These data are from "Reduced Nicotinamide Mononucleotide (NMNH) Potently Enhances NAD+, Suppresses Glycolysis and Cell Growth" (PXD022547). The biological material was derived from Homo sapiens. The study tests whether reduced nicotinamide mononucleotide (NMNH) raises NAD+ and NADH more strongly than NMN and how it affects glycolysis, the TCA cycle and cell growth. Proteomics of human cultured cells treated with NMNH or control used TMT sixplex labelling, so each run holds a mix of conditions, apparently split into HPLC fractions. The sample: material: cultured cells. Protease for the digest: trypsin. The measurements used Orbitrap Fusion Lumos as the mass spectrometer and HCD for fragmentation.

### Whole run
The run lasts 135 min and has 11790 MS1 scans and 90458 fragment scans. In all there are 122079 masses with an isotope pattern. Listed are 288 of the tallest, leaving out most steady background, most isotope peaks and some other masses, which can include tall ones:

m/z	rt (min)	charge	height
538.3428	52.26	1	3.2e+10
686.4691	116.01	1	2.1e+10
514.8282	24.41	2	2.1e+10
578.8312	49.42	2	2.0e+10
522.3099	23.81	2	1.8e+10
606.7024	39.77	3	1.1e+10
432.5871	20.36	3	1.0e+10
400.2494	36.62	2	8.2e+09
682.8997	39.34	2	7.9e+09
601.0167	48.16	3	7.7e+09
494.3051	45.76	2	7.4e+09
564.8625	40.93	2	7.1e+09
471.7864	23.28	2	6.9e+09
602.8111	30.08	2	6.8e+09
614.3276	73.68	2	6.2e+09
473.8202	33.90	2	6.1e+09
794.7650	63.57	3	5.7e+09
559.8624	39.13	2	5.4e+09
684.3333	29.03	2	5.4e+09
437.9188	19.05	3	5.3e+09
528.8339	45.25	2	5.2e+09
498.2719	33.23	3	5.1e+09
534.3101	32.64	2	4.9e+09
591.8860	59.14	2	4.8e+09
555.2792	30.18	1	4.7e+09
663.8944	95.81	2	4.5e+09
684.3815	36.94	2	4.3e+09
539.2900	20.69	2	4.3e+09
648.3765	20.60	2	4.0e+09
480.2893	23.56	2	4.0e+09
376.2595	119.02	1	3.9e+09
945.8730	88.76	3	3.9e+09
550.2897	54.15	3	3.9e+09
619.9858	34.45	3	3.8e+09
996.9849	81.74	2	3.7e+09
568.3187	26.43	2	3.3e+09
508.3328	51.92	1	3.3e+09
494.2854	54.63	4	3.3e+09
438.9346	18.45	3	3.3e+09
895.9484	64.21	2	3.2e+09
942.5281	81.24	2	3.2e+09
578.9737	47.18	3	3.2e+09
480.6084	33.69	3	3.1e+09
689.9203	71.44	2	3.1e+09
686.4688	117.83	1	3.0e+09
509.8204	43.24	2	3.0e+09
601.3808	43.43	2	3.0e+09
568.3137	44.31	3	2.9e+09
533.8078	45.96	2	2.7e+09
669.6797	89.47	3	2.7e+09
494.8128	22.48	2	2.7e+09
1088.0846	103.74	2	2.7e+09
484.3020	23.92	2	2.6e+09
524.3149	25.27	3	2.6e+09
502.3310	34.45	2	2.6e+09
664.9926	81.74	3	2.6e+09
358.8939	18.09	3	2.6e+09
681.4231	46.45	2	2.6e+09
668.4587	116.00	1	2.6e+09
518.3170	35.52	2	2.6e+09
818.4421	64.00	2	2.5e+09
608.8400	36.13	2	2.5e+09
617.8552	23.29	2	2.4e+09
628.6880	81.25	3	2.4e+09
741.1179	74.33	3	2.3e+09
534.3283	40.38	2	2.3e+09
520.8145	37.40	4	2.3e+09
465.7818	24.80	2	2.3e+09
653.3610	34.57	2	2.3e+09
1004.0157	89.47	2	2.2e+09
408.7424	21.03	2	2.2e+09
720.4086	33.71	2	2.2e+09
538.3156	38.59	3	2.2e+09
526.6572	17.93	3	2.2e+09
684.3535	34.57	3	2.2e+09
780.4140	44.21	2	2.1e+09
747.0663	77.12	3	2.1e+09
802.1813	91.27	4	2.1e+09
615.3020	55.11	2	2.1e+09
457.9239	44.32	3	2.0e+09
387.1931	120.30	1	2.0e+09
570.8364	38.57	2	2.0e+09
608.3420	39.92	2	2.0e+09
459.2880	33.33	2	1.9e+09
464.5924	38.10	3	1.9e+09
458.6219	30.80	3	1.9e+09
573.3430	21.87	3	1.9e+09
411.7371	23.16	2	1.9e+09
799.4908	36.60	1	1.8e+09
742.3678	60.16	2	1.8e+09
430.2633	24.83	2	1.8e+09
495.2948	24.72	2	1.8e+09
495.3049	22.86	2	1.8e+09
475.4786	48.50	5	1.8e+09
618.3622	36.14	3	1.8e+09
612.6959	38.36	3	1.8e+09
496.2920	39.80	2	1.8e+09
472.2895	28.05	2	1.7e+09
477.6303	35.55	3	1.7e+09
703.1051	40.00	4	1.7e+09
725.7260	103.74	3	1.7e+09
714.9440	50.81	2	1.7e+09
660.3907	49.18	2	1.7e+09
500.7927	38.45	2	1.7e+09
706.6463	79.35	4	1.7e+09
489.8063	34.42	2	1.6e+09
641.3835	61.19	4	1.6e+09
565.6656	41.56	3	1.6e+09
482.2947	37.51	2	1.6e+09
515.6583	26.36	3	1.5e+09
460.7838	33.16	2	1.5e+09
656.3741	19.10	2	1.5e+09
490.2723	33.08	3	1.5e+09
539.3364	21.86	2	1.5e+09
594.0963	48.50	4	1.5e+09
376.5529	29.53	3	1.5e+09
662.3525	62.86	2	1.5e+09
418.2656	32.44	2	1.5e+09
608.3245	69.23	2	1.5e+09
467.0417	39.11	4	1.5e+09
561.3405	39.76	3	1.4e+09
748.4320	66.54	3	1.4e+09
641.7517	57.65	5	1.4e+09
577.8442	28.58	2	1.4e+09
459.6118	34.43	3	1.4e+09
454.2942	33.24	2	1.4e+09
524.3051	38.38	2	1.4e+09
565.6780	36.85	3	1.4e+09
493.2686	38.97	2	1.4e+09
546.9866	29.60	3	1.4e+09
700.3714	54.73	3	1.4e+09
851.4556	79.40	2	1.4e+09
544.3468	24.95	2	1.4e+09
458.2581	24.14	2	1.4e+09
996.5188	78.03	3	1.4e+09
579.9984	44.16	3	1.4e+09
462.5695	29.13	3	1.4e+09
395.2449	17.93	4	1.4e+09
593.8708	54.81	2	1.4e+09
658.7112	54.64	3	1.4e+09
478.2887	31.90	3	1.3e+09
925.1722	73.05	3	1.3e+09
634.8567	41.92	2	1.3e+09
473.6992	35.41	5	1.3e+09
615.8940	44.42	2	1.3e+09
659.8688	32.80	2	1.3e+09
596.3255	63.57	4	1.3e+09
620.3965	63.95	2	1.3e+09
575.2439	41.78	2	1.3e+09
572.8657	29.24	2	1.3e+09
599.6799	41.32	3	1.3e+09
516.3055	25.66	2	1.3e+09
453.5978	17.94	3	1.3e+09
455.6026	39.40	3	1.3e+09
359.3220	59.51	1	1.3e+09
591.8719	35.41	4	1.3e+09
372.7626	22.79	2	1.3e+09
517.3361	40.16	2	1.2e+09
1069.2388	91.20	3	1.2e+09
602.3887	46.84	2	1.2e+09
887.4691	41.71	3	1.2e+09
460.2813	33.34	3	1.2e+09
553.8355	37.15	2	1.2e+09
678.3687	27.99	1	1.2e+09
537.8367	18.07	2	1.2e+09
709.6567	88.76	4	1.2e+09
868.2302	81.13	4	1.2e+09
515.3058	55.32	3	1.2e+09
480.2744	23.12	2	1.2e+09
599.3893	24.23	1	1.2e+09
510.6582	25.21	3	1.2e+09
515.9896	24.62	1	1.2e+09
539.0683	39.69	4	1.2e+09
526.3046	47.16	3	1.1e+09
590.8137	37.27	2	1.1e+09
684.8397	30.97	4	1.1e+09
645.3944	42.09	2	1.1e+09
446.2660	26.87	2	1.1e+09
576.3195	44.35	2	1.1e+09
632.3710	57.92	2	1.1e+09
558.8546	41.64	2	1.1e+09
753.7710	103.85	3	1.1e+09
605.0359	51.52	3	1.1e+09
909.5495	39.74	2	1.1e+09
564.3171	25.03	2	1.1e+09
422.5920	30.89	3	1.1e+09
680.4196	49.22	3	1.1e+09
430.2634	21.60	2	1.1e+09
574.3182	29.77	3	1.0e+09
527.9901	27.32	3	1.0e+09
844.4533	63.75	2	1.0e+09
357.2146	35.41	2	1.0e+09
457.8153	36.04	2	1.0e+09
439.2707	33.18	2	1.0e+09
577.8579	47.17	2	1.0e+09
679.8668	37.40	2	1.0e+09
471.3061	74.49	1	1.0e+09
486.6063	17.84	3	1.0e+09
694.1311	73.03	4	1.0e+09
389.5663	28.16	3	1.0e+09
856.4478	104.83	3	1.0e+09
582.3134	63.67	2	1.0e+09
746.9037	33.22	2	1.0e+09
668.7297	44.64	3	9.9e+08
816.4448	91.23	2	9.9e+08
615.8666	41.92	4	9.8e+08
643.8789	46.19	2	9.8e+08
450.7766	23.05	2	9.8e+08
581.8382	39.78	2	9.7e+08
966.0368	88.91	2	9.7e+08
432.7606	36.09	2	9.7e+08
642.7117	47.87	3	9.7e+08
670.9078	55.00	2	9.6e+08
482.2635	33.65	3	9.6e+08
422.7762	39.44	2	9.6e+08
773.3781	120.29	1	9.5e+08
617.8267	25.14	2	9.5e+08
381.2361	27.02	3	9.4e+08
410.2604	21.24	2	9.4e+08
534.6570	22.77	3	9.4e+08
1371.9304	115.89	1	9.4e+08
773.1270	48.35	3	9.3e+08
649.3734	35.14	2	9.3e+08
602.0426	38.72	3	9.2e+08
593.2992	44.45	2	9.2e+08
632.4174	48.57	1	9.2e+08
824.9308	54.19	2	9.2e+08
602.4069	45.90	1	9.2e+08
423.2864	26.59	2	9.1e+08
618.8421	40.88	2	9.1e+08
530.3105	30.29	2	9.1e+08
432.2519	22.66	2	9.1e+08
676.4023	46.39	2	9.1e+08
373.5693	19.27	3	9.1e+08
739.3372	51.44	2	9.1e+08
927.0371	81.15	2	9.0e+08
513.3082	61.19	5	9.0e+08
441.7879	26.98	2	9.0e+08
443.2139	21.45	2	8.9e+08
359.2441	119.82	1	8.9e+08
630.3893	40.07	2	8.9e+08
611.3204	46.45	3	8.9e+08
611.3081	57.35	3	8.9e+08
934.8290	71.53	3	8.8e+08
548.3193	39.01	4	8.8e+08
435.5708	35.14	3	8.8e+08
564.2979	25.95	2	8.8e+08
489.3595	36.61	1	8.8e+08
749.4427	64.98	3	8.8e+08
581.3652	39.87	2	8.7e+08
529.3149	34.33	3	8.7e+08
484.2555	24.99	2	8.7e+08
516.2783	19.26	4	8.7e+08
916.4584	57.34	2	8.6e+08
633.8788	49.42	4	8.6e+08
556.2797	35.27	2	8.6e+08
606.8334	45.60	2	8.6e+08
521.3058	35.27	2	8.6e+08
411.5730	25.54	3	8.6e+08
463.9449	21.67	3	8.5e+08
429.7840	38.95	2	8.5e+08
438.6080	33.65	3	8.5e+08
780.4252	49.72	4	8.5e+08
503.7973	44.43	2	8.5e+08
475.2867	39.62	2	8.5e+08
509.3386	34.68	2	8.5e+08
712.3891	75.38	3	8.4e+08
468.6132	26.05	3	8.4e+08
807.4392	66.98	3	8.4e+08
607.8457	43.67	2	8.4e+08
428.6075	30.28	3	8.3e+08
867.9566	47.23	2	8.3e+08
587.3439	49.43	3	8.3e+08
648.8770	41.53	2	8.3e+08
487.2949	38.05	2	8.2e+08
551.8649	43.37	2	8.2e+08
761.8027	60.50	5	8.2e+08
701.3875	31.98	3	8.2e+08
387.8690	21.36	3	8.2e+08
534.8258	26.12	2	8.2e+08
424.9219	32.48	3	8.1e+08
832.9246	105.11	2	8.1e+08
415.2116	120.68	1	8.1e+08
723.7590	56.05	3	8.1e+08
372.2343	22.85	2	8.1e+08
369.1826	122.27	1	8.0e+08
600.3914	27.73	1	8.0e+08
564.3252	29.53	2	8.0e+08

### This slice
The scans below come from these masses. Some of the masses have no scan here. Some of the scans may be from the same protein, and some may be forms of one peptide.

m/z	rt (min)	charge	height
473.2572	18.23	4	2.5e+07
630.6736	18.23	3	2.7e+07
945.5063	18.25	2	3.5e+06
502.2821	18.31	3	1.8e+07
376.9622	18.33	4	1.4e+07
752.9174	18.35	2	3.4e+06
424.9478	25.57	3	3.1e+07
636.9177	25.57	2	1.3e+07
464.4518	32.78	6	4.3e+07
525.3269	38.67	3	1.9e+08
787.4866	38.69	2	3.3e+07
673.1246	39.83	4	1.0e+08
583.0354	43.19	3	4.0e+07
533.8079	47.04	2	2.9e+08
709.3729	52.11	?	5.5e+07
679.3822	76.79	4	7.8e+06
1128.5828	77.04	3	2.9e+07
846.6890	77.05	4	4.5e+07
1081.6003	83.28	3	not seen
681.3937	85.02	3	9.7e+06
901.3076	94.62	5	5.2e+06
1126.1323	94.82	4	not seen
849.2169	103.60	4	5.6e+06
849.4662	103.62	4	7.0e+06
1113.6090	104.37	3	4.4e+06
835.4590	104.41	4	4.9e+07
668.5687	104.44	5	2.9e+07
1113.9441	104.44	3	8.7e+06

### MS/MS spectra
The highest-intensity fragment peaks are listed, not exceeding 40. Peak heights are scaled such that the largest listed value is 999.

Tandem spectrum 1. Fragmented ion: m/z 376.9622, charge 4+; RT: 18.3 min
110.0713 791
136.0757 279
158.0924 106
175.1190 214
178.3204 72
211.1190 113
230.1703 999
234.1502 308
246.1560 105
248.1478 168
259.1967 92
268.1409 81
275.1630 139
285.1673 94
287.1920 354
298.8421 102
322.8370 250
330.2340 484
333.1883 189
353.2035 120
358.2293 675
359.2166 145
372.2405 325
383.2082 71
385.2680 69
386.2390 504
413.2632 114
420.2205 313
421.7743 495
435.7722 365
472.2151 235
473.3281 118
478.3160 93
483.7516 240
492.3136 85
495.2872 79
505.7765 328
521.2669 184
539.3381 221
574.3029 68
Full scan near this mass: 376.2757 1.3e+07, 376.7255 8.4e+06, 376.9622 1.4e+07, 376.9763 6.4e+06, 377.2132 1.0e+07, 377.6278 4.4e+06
Fragment matches:
  110.07 imm(H)
  136.08 imm(Y)
  230.17 intact tag
  248.15 b3(2+)
  259.20 a1
  287.19 b1
  322.84 b7(3+)
  330.23 a2
  353.20 b5-NH3(2+)
  358.23 b2
  383.21 y7(3+)
  472.22 internal-ARED
  483.75 b7(2+)
  495.29 b3
  505.78 y6(2+)
  539.34 y2
  574.30 y7(2+)
Candidates:
1. (+229.16)-GAHAREDYK(+229.16) (confidence 98%)
Source protein: Succinate dehydrogenase [ubiquinone] flavoprotein subunit, mitochondrial (SDHA, P31040)

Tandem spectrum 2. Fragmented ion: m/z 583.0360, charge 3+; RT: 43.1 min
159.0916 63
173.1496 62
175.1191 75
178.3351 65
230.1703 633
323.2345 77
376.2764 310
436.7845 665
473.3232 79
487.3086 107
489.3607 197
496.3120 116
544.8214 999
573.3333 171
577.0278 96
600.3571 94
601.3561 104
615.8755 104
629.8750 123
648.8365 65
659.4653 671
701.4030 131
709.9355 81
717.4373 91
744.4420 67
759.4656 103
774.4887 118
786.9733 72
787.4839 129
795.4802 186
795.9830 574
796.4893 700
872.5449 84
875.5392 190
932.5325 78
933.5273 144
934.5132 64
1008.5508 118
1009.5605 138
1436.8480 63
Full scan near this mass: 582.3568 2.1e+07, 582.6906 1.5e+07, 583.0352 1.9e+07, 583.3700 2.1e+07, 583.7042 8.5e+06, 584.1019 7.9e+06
Fragment matches:
  230.17 intact tag
  376.28 y1
  436.78 b4(2+)
  487.31 b5(2+)
  489.36 y2
  544.82 b6(2+)
  573.33 b7(2+)
  577.03 parent-H2O(3+)
  629.88 b8(2+)
  659.47 y4
  709.94 y9(2+)
  774.49 y5
  875.54 y6
Candidates:
1. (+229.16)-VK(+229.16)ADTN(+0.98)GIIK(+229.16) (confidence 99%)
Source protein: ATP-dependent RNA helicase DDX19A (DDX19A, Q9NUU7)

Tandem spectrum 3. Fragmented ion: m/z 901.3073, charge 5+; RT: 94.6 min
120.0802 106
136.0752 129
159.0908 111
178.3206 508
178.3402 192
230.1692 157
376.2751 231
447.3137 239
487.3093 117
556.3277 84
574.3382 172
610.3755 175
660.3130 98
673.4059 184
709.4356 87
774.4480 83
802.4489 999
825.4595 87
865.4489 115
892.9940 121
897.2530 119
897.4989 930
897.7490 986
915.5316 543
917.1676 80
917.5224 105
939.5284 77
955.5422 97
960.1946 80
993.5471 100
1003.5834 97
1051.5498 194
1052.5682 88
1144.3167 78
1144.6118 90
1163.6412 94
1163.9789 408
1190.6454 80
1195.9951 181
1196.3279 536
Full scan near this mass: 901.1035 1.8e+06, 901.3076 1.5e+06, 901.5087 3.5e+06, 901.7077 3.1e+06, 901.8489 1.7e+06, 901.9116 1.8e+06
Fragment matches:
  136.08 imm(Y)
  230.17 intact tag
  376.28 y1
  447.31 y2
  487.31 b3
  556.33 b4-H2O
  574.34 b4
  610.38 y3
  673.41 b5
  709.44 y4
  802.45 b6
  897.50 parent-NH3(5+)
  915.53 b7
  939.53 y6
  1163.64 y28(3+)
  1163.98 y28(3+) iso1
  1196.00 y29(3+)
  1196.33 y29(3+) iso1
Candidates:
1. (+229.16)-TGVSVEIPPSDSISETVILRGEPEK(+229.16)LGQALTEVYAK(+229.16) picked at isotope +2 (confidence 90%)
Source protein: Vigilin (HDLBP, Q00341)

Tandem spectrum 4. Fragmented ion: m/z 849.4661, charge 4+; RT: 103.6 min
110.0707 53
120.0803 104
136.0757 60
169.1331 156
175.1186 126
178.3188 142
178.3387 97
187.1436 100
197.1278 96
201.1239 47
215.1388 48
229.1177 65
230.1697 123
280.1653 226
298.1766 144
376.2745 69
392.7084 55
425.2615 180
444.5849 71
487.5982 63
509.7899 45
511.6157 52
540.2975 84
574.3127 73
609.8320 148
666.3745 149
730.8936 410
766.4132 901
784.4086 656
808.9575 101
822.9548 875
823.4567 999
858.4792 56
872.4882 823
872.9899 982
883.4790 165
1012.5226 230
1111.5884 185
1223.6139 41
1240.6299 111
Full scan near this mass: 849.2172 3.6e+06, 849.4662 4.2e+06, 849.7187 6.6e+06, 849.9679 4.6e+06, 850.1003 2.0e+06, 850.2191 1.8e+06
Fragment matches:
  110.07 imm(H)
  120.08 imm(F)
  169.13 internal-VP-CO
  175.12 y1
  187.14 internal-TI-CO
  197.13 internal-VP
  201.12 internal-VT
  215.14 internal-TI
  229.12 internal-EV
  230.17 intact tag
  280.17 internal-PVT-H2O
  298.18 internal-PVT
  392.71 y6(2+)
  425.26 y3
  509.79 b5(2+)
  574.31 b6(2+)
  609.83 b7(2+)
  666.37 b8(2+)
  730.89 b9(2+)
  766.41 b10(2+)
  784.41 y6
  822.95 b11(2+)
  823.46 b11(2+) iso1
  872.49 b12(2+)
  872.99 b12(2+) iso1
  883.48 y7
  1012.52 y8
  1111.59 y9
  1223.61 y10-NH3
  1240.63 y10
Candidates:
1. (+229.16)-C(+57.02)EAAK(+229.16)EALEALVPVTIEVEVPFDLHR picked at isotope +1 (confidence 99%)
Source protein: Vigilin (HDLBP, Q00341)

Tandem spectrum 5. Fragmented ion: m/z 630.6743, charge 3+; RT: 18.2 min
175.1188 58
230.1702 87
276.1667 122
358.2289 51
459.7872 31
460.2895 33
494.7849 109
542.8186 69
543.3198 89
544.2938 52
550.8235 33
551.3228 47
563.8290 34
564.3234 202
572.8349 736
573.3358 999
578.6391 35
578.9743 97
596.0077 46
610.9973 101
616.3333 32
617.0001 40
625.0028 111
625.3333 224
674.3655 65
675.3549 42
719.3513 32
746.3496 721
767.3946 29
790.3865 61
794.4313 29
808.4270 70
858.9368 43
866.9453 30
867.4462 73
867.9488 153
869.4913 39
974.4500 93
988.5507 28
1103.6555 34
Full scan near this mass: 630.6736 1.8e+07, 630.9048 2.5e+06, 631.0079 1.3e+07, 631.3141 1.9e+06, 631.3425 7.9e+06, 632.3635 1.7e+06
Fragment matches:
  175.12 y1
  230.17 intact tag
  276.17 y2
  358.23 b1
  459.79 y5(2+)
  460.29 y5(2+) iso1
  544.29 b3
  563.83 y7-H2O(2+)
  564.32 y7-NH3(2+)
  572.83 y7(2+)
  573.34 y7(2+) iso1
  625.00 parent-NH3(3+)
  625.33 parent-NH3(3+) iso1
  746.35 b5
Candidates:
1. (+229.16)-QGESDPERK(+229.16)ETR (confidence 99%)
Source protein: Cullin-3 (CUL3, Q13618)

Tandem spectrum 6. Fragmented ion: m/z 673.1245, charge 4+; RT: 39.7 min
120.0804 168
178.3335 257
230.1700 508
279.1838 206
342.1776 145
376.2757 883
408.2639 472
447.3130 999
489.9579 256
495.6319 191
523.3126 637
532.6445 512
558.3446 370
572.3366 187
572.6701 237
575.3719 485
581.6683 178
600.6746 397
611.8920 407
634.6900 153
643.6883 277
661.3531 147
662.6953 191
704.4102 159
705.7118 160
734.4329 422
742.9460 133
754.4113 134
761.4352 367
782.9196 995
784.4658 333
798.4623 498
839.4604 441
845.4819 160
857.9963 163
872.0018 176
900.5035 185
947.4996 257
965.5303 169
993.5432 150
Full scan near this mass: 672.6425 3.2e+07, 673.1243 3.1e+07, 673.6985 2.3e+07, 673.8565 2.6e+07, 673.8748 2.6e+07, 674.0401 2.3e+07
Fragment matches:
  120.08 imm(F)
  230.17 intact tag
  376.28 y1
  408.26 b4(3+)
  447.31 y2
  489.96 b6(3+)
  532.64 b7(3+)
  558.34 y3-NH3
  575.37 y3
  581.67 b8(3+)
  600.67 b9(3+)
  611.89 b4(2+)
  643.69 b10(3+)
  662.70 b11(3+)
  704.41 y4
  705.71 b12(3+)
  734.43 b6(2+)
  761.44 y5
  798.46 b7(2+)
  872.00 b8(2+)
  900.50 b9(2+)
  947.50 y7
  993.54 b11(2+)
Candidates:
1. (+229.16)-K(+229.16)YK(+229.16)DMNQFGEGEQAK(+229.16) (confidence 99%)
Source protein: Vigilin (HDLBP, Q00341)

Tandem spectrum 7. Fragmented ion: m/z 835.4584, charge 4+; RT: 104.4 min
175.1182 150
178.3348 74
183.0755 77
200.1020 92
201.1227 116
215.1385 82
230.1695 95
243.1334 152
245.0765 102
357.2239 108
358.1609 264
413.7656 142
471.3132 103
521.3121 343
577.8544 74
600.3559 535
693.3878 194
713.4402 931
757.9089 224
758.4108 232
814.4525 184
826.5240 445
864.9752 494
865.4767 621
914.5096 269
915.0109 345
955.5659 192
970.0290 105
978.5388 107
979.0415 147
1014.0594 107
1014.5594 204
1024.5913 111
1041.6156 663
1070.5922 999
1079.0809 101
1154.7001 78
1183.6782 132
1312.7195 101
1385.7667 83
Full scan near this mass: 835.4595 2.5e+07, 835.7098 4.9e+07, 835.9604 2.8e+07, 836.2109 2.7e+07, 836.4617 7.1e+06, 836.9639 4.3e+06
Fragment matches:
  175.12 y1
  200.10 internal-AQ
  201.12 internal-VT
  215.14 internal-TL
  230.17 intact tag
  243.13 internal-EI
  245.08 internal-ED
  358.16 internal-IED
  471.31 b2
  521.31 y6(2+)
  577.85 y7(2+)
  600.36 b3
  693.39 y9(2+)
  713.44 b4
  757.91 y10(2+)
  758.41 y10(2+) iso1
  814.45 y11(2+)
  826.52 b5
  864.98 y12(2+)
  865.48 y12(2+) iso1
  914.51 y13(2+)
  915.01 y13(2+) iso1
  955.57 b6
  970.03 y14-NH3(2+)
  978.54 y14(2+)
  979.04 y14(2+) iso1
  1014.06 y15(2+)
  1014.56 y15(2+) iso1
  1024.59 y6-NH3
  1041.62 y6
  1070.59 b7
  1154.70 y7
  1183.68 b8
  1312.72 b9
  1385.77 y9
Candidates:
1. (+229.16)-IQEIIEDLEAQVTLEC(+57.02)AIPQK(+229.16)FHR (confidence 99%)
Source protein: Vigilin (HDLBP, Q00341)

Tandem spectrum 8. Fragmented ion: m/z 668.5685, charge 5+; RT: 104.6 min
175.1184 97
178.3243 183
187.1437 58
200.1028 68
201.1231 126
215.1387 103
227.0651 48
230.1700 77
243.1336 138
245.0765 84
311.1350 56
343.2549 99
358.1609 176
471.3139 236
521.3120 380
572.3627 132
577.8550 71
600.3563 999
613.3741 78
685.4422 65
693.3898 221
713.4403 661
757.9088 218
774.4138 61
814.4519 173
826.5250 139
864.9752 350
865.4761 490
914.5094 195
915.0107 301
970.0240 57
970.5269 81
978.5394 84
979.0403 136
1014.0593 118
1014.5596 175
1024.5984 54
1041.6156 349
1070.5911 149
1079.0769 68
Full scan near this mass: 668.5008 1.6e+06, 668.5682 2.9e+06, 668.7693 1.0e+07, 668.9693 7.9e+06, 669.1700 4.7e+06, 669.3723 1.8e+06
The same neutral mass as scan 7, in a different charge state and at about the same time. Shared peaks include that scan's y7(2+), y9(2+), y10(2+), y11(2+), y12(2+), y13(2+), y14(2+) and y15(2+).
Fragment matches:
  175.12 y1
  187.14 internal-TL-CO
  200.10 internal-AQ
  201.12 internal-VT
  215.14 internal-TL
  227.07 internal-ED-H2O
  230.17 intact tag
  243.13 internal-EI
  245.08 internal-ED
  343.25 b1
  358.16 internal-IED
  471.31 b2
  521.31 y6(2+)
  572.36 a3
  577.86 y7(2+)
  600.36 b3
  613.37 y8(2+)
  685.44 a4
  693.39 y9(2+)
  713.44 b4
  757.91 y10(2+)
  814.45 y11(2+)
  826.53 b5
  864.98 y12(2+)
  865.48 y12(2+) iso1
  914.51 y13(2+)
  915.01 y13(2+) iso1
  970.02 y14-NH3(2+)
  970.53 y14-NH3(2+) iso1
  978.54 y14(2+)
  979.04 y14(2+) iso1
  1014.06 y15(2+)
  1014.56 y15(2+) iso1
  1024.60 y6-NH3
  1041.62 y6
  1070.59 b7
Candidates:
1. (+229.16)-IQEIIEDLEAQVTLEC(+57.02)AIPQK(+229.16)FHR (confidence 99%)
Source protein: Vigilin (HDLBP, Q00341)

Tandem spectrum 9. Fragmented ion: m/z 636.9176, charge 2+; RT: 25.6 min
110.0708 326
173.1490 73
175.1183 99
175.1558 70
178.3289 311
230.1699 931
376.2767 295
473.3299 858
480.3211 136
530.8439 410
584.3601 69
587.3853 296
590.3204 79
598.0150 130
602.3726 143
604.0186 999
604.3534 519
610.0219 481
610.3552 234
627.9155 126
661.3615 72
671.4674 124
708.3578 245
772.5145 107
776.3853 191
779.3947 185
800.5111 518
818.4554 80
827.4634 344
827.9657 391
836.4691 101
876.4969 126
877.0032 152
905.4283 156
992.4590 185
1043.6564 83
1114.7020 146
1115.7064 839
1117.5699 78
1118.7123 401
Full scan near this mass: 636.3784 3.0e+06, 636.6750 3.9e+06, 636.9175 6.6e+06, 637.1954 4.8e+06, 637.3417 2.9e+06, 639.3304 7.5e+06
Fragment matches:
  230.17 intact tag
  376.28 y1
  473.33 y2
  480.32 y4(2+)
  530.84 y5(2+)
  584.36 y3-H2O
  587.39 y6(2+)
  602.37 y3
  627.92 parent-H2O(2+)
  671.47 b4
  772.51 a5
  800.51 b5
  1043.66 y5-NH3
Candidates:
1. VLTK(+229.16)EPK(+229.16) (confidence 99%)
Source protein: Cullin-3 (CUL3, Q13618)

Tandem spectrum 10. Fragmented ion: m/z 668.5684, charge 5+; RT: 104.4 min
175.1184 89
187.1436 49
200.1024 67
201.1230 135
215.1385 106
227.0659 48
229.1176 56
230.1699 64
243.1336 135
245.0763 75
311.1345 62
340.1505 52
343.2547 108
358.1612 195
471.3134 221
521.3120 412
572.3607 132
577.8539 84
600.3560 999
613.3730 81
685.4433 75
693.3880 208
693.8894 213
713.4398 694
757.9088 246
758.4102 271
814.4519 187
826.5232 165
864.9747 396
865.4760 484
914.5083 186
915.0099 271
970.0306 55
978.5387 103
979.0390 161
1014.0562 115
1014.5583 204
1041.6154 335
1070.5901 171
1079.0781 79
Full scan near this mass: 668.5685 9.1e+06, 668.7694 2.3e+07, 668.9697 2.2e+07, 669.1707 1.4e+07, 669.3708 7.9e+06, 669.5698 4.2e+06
The same precursor as scan 8 and at about the same time. The peaks in common include scan 8's y8(2+), y9(2+), y10(2+), y11(2+), y12(2+), y13(2+), y14(2+) and y15(2+).
Fragment matches:
  175.12 y1
  187.14 internal-TL-CO
  200.10 internal-AQ
  201.12 internal-VT
  215.14 internal-TL
  227.07 internal-ED-H2O
  229.12 internal-DL
  230.17 intact tag
  243.13 internal-EI
  245.08 internal-ED
  340.15 internal-IED-H2O
  343.25 b1
  358.16 internal-IED
  471.31 b2
  521.31 y6(2+)
  572.36 a3
  577.85 y7(2+)
  600.36 b3
  613.37 y8(2+)
  685.44 a4
  693.39 y9(2+)
  693.89 y9(2+) iso1
  713.44 b4
  757.91 y10(2+)
  758.41 y10(2+) iso1
  814.45 y11(2+)
  826.52 b5
  864.97 y12(2+)
  865.48 y12(2+) iso1
  914.51 y13(2+)
  915.01 y13(2+) iso1
  970.03 y14-NH3(2+)
  978.54 y14(2+)
  979.04 y14(2+) iso1
  1014.06 y15(2+)
  1014.56 y15(2+) iso1
  1041.62 y6
  1070.59 b7
Candidates:
1. (+229.16)-IQEIIEDLEAQVTLEC(+57.02)AIPQK(+229.16)FHR (confidence 99%)
Source protein: Vigilin (HDLBP, Q00341)

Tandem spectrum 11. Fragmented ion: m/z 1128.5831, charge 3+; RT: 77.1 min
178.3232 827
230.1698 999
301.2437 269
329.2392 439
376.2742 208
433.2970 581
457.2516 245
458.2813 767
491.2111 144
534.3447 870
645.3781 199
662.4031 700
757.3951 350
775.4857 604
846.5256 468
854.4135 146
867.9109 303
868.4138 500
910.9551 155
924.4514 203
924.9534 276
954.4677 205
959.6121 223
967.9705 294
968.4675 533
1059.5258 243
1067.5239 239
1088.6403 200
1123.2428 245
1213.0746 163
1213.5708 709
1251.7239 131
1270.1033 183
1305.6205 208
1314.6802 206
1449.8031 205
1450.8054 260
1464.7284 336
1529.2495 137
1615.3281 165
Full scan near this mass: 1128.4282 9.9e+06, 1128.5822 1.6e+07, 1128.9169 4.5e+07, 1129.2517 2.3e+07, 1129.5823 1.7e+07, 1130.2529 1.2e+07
Fragment matches:
  230.17 intact tag
  301.24 a1
  329.24 b1
  376.27 y1
  433.30 y2
  457.25 b6(2+)
  458.28 b2
  491.21 internal-PTYE
  534.34 y3
  645.38 y4-NH3
  662.40 y4
  757.40 b5
  775.49 y5
  846.53 y6
  867.91 b12(2+)
  868.41 b12(2+) iso1
  924.45 b13(2+)
  924.95 b13(2+) iso1
  959.61 y7
  967.97 b14(2+)
  968.47 b14(2+) iso1
  1059.53 b7-NH3
  1088.64 y8
  1213.07 b18(2+)
  1251.72 y9
  1449.80 y11
  1450.81 y11 iso1
Candidates:
1. (+229.16)-VEPSDRYPQC(+57.02)LC(+57.02)LSPTYELALQTGK(+229.16) (confidence 99%)
Source protein: ATP-dependent RNA helicase DDX19A (DDX19A, Q9NUU7)

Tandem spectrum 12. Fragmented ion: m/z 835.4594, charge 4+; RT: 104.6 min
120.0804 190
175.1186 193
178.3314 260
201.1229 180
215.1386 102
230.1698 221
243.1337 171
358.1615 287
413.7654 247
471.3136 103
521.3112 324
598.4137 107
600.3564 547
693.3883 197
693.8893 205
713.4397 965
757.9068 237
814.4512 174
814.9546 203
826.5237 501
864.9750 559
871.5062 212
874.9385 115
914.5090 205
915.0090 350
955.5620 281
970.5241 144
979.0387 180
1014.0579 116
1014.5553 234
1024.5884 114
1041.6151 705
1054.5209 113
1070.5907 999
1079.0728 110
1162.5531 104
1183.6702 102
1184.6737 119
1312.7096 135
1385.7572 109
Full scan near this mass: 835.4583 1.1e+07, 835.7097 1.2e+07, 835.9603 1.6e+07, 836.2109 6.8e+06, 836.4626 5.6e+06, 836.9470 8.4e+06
Same neutral mass as scan 8, at another charge and at about the same time. Shared peaks include scan 8's y6, y6(2+), y9(2+), y10(2+), y11(2+), y12(2+), y13(2+) and y15(2+).
Fragment matches:
  120.08 imm(F)
  175.12 y1
  201.12 internal-VT
  215.14 internal-TL
  230.17 intact tag
  243.13 internal-EI
  358.16 internal-IED
  471.31 b2
  521.31 y6(2+)
  600.36 b3
  693.39 y9(2+)
  693.89 y9(2+) iso1
  713.44 b4
  757.91 y10(2+)
  814.45 y11(2+)
  814.95 y11(2+) iso1
  826.52 b5
  864.98 y12(2+)
  914.51 y13(2+)
  915.01 y13(2+) iso1
  955.56 b6
  1014.06 y15(2+)
  1014.56 y15(2+) iso1
  1024.59 y6-NH3
  1041.62 y6
  1070.59 b7
  1183.67 b8
  1184.67 b8 iso1
  1312.71 b9
  1385.76 y9
Candidates:
1. (+229.16)-IQEIIEDLEAQVTLEC(+57.02)AIPQK(+229.16)FHR (confidence 99%)
Source protein: Vigilin (HDLBP, Q00341)

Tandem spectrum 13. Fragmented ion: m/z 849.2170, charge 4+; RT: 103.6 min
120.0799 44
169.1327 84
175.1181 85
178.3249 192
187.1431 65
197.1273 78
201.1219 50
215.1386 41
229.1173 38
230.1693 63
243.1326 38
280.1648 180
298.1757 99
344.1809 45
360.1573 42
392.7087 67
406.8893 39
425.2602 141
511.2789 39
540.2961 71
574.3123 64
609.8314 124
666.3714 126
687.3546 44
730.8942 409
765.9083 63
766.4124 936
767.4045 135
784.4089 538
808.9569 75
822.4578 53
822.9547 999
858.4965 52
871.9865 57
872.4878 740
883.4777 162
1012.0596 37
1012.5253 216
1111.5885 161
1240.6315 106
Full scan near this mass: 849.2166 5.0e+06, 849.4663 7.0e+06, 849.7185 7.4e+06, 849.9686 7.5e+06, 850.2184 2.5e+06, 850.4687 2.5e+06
Fragment matches:
  120.08 imm(F)
  169.13 internal-VP-CO
  175.12 y1
  187.14 internal-TI-CO
  197.13 internal-VP
  201.12 internal-VT
  215.14 internal-TI
  229.12 internal-EV
  230.17 intact tag
  243.13 internal-LE
  280.16 internal-PVT-H2O
  298.18 internal-PVT
  344.18 y5(2+)
  360.16 internal-PFD
  392.71 y6(2+)
  425.26 y3
  574.31 b6(2+)
  609.83 b7(2+)
  666.37 b8(2+)
  687.35 y5
  730.89 b9(2+)
  766.41 b10(2+)
  784.41 y6
  822.95 b11(2+)
  872.49 b12(2+)
  883.48 y7
  1012.06 b15-H2O(2+)
  1012.53 y8
  1111.59 y9
  1240.63 y10
Candidates:
1. (+229.16)-C(+57.02)EAAK(+229.16)EALEALVPVTIEVEVPFDLHR (confidence 99%)
Source protein: Vigilin (HDLBP, Q00341)

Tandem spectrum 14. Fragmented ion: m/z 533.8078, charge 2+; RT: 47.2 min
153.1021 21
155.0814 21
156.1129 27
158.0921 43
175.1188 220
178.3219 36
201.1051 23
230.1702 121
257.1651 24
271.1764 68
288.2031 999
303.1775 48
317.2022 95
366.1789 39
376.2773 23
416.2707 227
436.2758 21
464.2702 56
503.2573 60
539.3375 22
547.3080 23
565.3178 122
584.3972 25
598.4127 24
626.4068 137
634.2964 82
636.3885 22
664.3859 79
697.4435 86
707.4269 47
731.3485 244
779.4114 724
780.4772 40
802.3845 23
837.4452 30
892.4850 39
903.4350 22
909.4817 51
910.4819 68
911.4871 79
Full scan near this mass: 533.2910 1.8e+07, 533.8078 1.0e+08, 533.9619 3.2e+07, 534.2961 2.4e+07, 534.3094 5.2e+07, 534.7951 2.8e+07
Fragment matches:
  158.09 y1-NH3
  175.12 y1
  230.17 intact tag
  271.18 y2-NH3
  288.20 y2
  317.20 b1
  436.28 a2
  464.27 b2
  547.31 b3-H2O
  565.32 b3
  636.39 a4
  664.39 b4
  779.41 b5
Candidates:
1. (+229.16)-SFTVDIR (confidence 99%)
Source protein: Vigilin (HDLBP, Q00341)
Likely co-fragmented peptide: (+229.16)-SVPLATAPMAEQR [z=3] - y2 303.18, b2 416.27, y4 503.26, b4 626.41, y5 634.30, b5 697.44, y6 731.35, y7 802.38, y8 903.44

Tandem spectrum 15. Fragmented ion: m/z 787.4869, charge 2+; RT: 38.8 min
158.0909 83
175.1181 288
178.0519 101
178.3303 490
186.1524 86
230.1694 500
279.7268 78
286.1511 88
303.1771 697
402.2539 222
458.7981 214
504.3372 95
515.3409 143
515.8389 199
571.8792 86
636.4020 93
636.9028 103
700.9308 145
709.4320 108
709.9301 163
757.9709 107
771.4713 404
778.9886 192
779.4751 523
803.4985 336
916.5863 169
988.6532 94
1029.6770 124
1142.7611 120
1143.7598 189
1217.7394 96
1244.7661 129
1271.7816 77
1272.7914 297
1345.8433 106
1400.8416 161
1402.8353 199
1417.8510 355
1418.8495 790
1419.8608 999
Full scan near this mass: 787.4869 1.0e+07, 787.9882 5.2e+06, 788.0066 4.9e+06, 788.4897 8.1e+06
Fragment matches:
  158.09 y1-NH3
  175.12 y1
  230.17 intact tag
  286.15 y2-NH3
  303.18 y2
  458.80 b4(2+)
  515.34 b5(2+)
  571.88 b6(2+)
  636.40 b7(2+)
  636.90 b7(2+) iso1
  771.47 y6
  778.99 parent-NH3(2+)
  803.50 b3
  916.59 b4
  1029.68 b5
  1142.76 b6
  1271.78 b7
Candidates:
1. (+229.16)-TK(+229.16)DLIIEQR (confidence 99%)
Source protein: Vigilin (HDLBP, Q00341)

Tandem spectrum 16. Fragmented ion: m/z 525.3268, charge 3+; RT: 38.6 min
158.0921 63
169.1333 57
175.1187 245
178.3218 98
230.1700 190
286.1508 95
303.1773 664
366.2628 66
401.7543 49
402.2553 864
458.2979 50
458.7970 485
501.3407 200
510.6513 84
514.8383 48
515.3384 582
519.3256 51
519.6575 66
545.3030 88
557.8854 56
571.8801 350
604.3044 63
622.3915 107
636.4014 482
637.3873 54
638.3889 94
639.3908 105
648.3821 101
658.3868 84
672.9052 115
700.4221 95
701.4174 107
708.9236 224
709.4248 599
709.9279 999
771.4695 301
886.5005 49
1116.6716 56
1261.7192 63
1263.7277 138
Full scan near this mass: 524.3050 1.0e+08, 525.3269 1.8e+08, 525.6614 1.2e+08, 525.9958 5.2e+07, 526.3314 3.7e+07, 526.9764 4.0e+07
The same neutral mass as scan 15, at another charge and at about the same time. Recurring here: scan 15's b4(2+), b5(2+), b6(2+), b7(2+), y1, y2 and y6.
Fragment matches:
  158.09 y1-NH3
  175.12 y1
  230.17 intact tag
  286.15 y2-NH3
  303.18 y2
  402.26 b3(2+)
  458.80 b4(2+)
  515.34 b5(2+)
  519.33 parent-H2O(3+)
  519.66 parent-H2O(3+) iso1
  545.30 y4
  571.88 b6(2+)
  636.40 b7(2+)
  658.39 y5
  771.47 y6
  886.50 y7
Candidates:
1. (+229.16)-TK(+229.16)DLIIEQR (confidence 99%)
Source protein: Vigilin (HDLBP, Q00341)

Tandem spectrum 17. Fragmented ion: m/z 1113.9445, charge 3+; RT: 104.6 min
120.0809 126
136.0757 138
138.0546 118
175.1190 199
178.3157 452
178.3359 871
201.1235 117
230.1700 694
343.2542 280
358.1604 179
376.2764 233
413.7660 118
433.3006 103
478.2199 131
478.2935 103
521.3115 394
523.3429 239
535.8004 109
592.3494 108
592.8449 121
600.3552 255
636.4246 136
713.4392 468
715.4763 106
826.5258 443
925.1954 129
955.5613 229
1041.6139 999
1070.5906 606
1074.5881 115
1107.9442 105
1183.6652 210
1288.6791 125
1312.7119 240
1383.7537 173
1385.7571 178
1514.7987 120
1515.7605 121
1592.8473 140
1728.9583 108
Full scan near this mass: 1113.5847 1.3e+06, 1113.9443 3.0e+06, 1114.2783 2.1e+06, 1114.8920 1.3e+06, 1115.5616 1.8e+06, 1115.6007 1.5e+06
Fragment matches:
  120.08 imm(F)
  175.12 y1
  201.12 internal-VT
  230.17 intact tag
  343.25 b1
  358.16 internal-IED
  521.31 y6(2+)
  600.36 b3
  713.44 b4
  826.53 b5
  955.56 b6
  1041.61 y6
  1070.59 b7
  1107.94 parent-NH3(3+)
  1183.67 b8
  1312.71 b9
  1383.75 b10
  1385.76 y9
  1514.80 y10
  1728.96 y12
Candidates:
1. (+229.16)-IQEIIEDLEAQVTLEC(+57.02)AIPQK(+229.16)FHR picked at isotope +1 (confidence 99%)
Source protein: Vigilin (HDLBP, Q00341)

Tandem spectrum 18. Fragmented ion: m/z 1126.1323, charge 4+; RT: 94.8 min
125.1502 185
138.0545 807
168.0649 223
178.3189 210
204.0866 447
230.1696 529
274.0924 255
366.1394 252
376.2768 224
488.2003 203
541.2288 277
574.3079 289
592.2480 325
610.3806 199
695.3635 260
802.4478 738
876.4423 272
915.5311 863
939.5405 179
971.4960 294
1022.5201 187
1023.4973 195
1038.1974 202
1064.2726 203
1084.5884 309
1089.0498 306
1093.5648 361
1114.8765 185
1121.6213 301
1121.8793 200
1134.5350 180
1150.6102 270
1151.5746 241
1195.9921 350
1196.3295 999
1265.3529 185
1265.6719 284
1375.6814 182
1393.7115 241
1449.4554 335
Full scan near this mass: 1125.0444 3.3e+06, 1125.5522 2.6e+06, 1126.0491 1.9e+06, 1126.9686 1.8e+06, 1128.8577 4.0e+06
Fragment matches:
  230.17 intact tag
  376.28 y1
  610.38 y3
  802.45 b6
  915.53 b7
  939.54 y6
  1121.62 parent-NH3(4+)
  1121.88 parent-NH3(4+) iso1
  1195.99 y29(3+)
  1196.33 y29(3+) iso1
Candidates:
1. (+229.16)-TGVSVEIPPSDSISETVILRGEPEK(+229.16)LGQALTEVYAK(+229.16) picked at isotope +1 (confidence 60%)
2. another sequence or form (confidence 40%)
Source protein: Vigilin (HDLBP, Q00341), if the peptide is right

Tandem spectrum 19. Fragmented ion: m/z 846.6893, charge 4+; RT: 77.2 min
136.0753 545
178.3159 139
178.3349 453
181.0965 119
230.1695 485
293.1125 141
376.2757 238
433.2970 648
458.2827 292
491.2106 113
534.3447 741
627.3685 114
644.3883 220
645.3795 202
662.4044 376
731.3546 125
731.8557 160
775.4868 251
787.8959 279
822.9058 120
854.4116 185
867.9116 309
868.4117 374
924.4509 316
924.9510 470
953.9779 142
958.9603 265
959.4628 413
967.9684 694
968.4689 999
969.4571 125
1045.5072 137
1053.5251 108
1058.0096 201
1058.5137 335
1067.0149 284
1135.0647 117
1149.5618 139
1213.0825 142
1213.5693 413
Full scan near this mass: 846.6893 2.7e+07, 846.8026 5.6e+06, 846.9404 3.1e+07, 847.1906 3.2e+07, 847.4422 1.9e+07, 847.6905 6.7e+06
The same neutral mass as scan 11, at another charge and at about the same time. Recurring here: that scan's b13(2+), b14(2+), b18(2+), y1, y2, y3, y4 and y5.
Fragment matches:
  136.08 imm(Y)
  230.17 intact tag
  293.11 internal-YE
  376.28 y1
  433.30 y2
  458.28 b2
  491.21 internal-PTYE
  534.34 y3
  644.39 y4-H2O
  645.38 y4-NH3
  662.40 y4
  731.35 b10(2+)
  731.86 b10(2+) iso1
  775.49 y5
  787.90 b11(2+)
  867.91 b12(2+)
  868.41 b12(2+) iso1
  924.45 b13(2+)
  924.95 b13(2+) iso1
  958.96 b14-H2O(2+)
  959.46 b14-NH3(2+)
  967.97 b14(2+)
  968.47 b14(2+) iso1
  1058.01 b16-H2O(2+)
  1058.51 b16-NH3(2+)
  1067.01 b16(2+)
  1213.08 b18(2+)
Candidates:
1. (+229.16)-VEPSDRYPQC(+57.02)LC(+57.02)LSPTYELALQTGK(+229.16) (confidence 99%)
Source protein: ATP-dependent RNA helicase DDX19A (DDX19A, Q9NUU7)

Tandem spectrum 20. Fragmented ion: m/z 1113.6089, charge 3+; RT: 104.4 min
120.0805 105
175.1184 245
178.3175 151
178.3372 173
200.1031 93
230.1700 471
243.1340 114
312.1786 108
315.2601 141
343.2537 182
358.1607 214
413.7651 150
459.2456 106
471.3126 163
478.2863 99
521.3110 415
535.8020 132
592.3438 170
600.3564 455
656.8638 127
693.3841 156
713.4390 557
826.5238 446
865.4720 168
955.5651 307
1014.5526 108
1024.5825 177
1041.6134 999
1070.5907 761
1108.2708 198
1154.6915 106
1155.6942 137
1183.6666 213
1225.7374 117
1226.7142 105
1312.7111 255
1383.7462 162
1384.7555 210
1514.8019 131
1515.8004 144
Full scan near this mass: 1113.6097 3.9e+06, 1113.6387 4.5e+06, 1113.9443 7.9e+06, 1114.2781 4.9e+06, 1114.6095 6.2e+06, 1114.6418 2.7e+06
The same neutral mass as scan 7, at another charge and at about the same time. Recurring here: scan 7's b7, b8, b9, y1, y6, y6(2+), y7 and y9(2+).
Fragment matches:
  120.08 imm(F)
  175.12 y1
  200.10 internal-AQ
  230.17 intact tag
  243.13 internal-EI
  312.18 y2
  315.26 a1
  343.25 b1
  358.16 internal-IED
  459.25 y3
  471.31 b2
  521.31 y6(2+)
  600.36 b3
  693.38 y9(2+)
  713.44 b4
  826.52 b5
  955.57 b6
  1024.58 y6-NH3
  1041.61 y6
  1070.59 b7
  1154.69 y7
  1155.69 y7 iso1
  1183.67 b8
  1225.74 y8
  1312.71 b9
  1383.75 b10
  1384.76 b10 iso1
  1514.80 y10
  1515.80 y10 iso1
Candidates:
1. (+229.16)-IQEIIEDLEAQVTLEC(+57.02)AIPQK(+229.16)FHR (confidence 99%)
Source protein: Vigilin (HDLBP, Q00341)

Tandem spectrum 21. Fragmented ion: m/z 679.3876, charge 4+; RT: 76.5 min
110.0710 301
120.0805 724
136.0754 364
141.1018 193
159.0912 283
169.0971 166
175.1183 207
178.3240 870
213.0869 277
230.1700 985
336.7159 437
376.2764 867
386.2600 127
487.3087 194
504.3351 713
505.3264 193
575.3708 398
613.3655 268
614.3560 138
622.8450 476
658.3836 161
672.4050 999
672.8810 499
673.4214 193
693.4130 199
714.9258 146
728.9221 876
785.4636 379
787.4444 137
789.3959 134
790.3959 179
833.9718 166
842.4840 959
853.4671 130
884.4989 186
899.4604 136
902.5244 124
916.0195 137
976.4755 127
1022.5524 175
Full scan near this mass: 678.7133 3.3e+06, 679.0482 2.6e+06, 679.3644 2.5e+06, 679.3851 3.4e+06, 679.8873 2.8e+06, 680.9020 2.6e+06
Fragment matches:
  120.08 imm(F)
  141.10 internal-PA-CO
  169.10 internal-PA
  213.09 internal-PD
  230.17 intact tag
  336.72 y4(2+)
  376.28 y1
  487.31 y2-NH3
  504.34 y2
  575.37 y3
  622.85 b8(2+)
  728.92 b10(2+)
  785.46 b11(2+)
  787.44 y5
  833.97 b12-NH3(2+)
  842.48 b12(2+)
  884.50 y6
  916.02 b13(2+)
Candidates:
1. EIRDK(+229.16)FPEVIINFPDPAQK(+229.16) (confidence 99%)
Source protein: Vigilin (HDLBP, Q00341)

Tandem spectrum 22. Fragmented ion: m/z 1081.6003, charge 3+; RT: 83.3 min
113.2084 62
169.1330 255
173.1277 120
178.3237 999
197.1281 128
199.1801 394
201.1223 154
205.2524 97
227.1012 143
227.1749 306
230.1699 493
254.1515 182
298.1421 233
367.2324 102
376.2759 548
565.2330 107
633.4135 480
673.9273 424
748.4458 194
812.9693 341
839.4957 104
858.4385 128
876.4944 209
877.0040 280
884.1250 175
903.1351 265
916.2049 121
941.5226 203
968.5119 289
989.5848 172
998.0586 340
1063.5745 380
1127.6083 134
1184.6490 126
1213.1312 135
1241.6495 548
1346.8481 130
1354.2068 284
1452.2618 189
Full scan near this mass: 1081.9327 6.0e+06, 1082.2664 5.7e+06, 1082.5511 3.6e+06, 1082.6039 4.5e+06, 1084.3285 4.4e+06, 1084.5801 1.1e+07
Fragment matches:
  169.13 internal-PV-CO
  173.13 internal-SI-CO
  197.13 internal-PV
  199.18 a2
  201.12 internal-SI
  227.17 b2
  230.17 intact tag
  254.15 internal-PVG
  367.23 internal-LPVG
  376.28 y1
  633.41 y4
  673.93 y8(2+)
  748.45 y5
  812.97 y10(2+)
  876.49 y6
  877.00 y11(2+)
  941.52 y12(2+)
  968.51 y23(3+)
  989.58 b11
  998.06 y13(2+)
  1063.57 y14(2+)
  1127.61 b19(2+)
  1184.65 y16(2+)
  1213.13 y17(2+)
  1241.65 y18(2+)
  1346.85 y8
  1354.21 y21(2+)
  1452.26 y23(2+)
Candidates:
1. LILPVGPAGGNQMLEQYDK(+229.16)LQDGSIK(+229.16) (confidence 99%)
Source protein: Protein-L-isoaspartate(D-aspartate) O-methyltransferase (PCMT1, P22061)

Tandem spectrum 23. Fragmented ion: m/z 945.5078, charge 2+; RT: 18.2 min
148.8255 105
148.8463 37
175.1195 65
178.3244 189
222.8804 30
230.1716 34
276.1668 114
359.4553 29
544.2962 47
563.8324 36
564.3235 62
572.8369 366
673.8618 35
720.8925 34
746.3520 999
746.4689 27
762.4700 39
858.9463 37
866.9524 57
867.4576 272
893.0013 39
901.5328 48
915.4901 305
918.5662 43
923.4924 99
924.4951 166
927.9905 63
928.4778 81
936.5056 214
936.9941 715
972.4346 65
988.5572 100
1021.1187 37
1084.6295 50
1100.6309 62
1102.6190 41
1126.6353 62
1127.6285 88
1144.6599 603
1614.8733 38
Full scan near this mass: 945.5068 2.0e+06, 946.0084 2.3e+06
Same neutral mass as scan 5, in a different charge state and at about the same time. Shared peaks include scan 5's b3, b5, y1, y2 and y7(2+).
Fragment matches:
  175.12 y1
  230.17 intact tag
  276.17 y2
  544.30 b3
  563.83 y7-H2O(2+)
  564.32 y7-NH3(2+)
  572.84 y7(2+)
  673.86 y9(2+)
  746.35 b5
  762.47 y4
  901.53 y5-NH3
  918.57 y5
  936.51 parent-H2O(2+)
  936.99 parent-NH3(2+)
  972.43 b7
  1126.64 y7-H2O
  1127.63 y7-NH3
  1144.66 y7
  1614.87 b10
Candidates:
1. (+229.16)-QGESDPERK(+229.16)ETR (confidence 99%)
Source protein: Cullin-3 (CUL3, Q13618)

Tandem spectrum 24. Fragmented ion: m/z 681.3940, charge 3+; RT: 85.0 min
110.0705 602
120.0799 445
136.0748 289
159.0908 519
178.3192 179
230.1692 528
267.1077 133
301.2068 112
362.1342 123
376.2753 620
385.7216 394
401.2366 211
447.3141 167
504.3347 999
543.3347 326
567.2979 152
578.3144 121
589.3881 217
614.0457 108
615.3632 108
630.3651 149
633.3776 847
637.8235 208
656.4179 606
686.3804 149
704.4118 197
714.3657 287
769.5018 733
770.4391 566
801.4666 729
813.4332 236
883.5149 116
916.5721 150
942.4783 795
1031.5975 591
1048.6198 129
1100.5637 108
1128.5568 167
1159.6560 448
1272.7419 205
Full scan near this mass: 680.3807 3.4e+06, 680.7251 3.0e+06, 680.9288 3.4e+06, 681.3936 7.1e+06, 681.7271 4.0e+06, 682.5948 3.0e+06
Fragment matches:
  110.07 imm(H)
  120.08 imm(F)
  230.17 intact tag
  267.11 internal-HE
  301.21 b1
  376.28 y1
  385.72 y5(2+)
  447.31 y2
  504.33 y3
  543.33 b3
  615.36 y4-H2O
  633.38 y4
  656.42 b4
  769.50 b5
  770.44 y5
  883.51 y6
  916.57 b6
  1031.60 b7
  1159.66 b8
  1272.74 b9
Candidates:
1. (+229.16)-ALELLFDQLHEGAK(+229.16) (confidence 99%)
Source protein: Protein-L-isoaspartate(D-aspartate) O-methyltransferase (PCMT1, P22061)

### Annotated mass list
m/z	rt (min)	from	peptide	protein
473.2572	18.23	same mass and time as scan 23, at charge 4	(+229.16)-QGESDPERK(+229.16)ETR	CUL3
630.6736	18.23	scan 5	(+229.16)-QGESDPERK(+229.16)ETR	CUL3
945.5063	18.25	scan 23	(+229.16)-QGESDPERK(+229.16)ETR	CUL3
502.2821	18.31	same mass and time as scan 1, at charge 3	(+229.16)-GAHAREDYK(+229.16)	SDHA
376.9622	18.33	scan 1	(+229.16)-GAHAREDYK(+229.16)	SDHA
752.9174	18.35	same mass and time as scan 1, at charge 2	(+229.16)-GAHAREDYK(+229.16)	SDHA
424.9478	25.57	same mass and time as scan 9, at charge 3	VLTK(+229.16)EPK(+229.16)	CUL3
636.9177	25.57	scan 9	VLTK(+229.16)EPK(+229.16)	CUL3
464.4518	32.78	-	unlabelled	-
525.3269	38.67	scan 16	(+229.16)-TK(+229.16)DLIIEQR	HDLBP
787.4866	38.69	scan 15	(+229.16)-TK(+229.16)DLIIEQR	HDLBP
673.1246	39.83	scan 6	(+229.16)-K(+229.16)YK(+229.16)DMNQFGEGEQAK(+229.16)	HDLBP
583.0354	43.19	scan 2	(+229.16)-VK(+229.16)ADTN(+0.98)GIIK(+229.16)	DDX19A
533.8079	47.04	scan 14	(+229.16)-SFTVDIR	HDLBP
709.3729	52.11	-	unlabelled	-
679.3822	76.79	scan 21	EIRDK(+229.16)FPEVIINFPDPAQK(+229.16)	HDLBP
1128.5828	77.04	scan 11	(+229.16)-VEPSDRYPQC(+57.02)LC(+57.02)LSPTYELALQTGK(+229.16)	DDX19A
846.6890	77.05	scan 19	(+229.16)-VEPSDRYPQC(+57.02)LC(+57.02)LSPTYELALQTGK(+229.16)	DDX19A
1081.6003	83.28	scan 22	LILPVGPAGGNQMLEQYDK(+229.16)LQDGSIK(+229.16)	PCMT1
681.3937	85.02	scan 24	(+229.16)-ALELLFDQLHEGAK(+229.16)	PCMT1
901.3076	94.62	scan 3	(+229.16)-TGVSVEIPPSDSISETVILRGEPEK(+229.16)LGQALTEVYAK(+229.16) picked at isotope +2	HDLBP
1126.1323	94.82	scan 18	(+229.16)-TGVSVEIPPSDSISETVILRGEPEK(+229.16)LGQALTEVYAK(+229.16) picked at isotope +1 (uncertain)	HDLBP, if the peptide is right
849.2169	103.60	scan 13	(+229.16)-C(+57.02)EAAK(+229.16)EALEALVPVTIEVEVPFDLHR	HDLBP
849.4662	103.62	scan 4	(+229.16)-C(+57.02)EAAK(+229.16)EALEALVPVTIEVEVPFDLHR picked at isotope +1	HDLBP
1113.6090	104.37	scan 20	(+229.16)-IQEIIEDLEAQVTLEC(+57.02)AIPQK(+229.16)FHR	HDLBP
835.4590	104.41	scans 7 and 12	(+229.16)-IQEIIEDLEAQVTLEC(+57.02)AIPQK(+229.16)FHR	HDLBP
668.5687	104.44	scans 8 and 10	(+229.16)-IQEIIEDLEAQVTLEC(+57.02)AIPQK(+229.16)FHR	HDLBP
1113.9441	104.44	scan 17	(+229.16)-IQEIIEDLEAQVTLEC(+57.02)AIPQK(+229.16)FHR picked at isotope +1	HDLBP

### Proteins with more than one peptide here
- Scans 2, 11 and 19: 2 peptides of ATP-dependent RNA helicase DDX19A (DDX19A, Q9NUU7). These scans cover residues 30-39 and 155-179 of its 478 residues.
- Scans 3, 4, 6, 7, 8, 10, 12, 13, 14, 15, 16, 17, 20 and 21: 7 peptides of Vigilin (HDLBP, Q00341). These scans cover residues 88-102, 325-360, 509-517, 532-550, 727-733, 863-886 and 960-985 of its 1268 residues. Scan 18 may belong here too.
- Scans 5, 9 and 23: 2 peptides of Cullin-3 (CUL3, Q13618). These scans cover residues 643-649 and 681-692 of its 768 residues.
- Scans 22 and 24: 2 peptides of Protein-L-isoaspartate(D-aspartate) O-methyltransferase (PCMT1, P22061). These scans cover residues 68-81 and 179-204 of its 227 residues.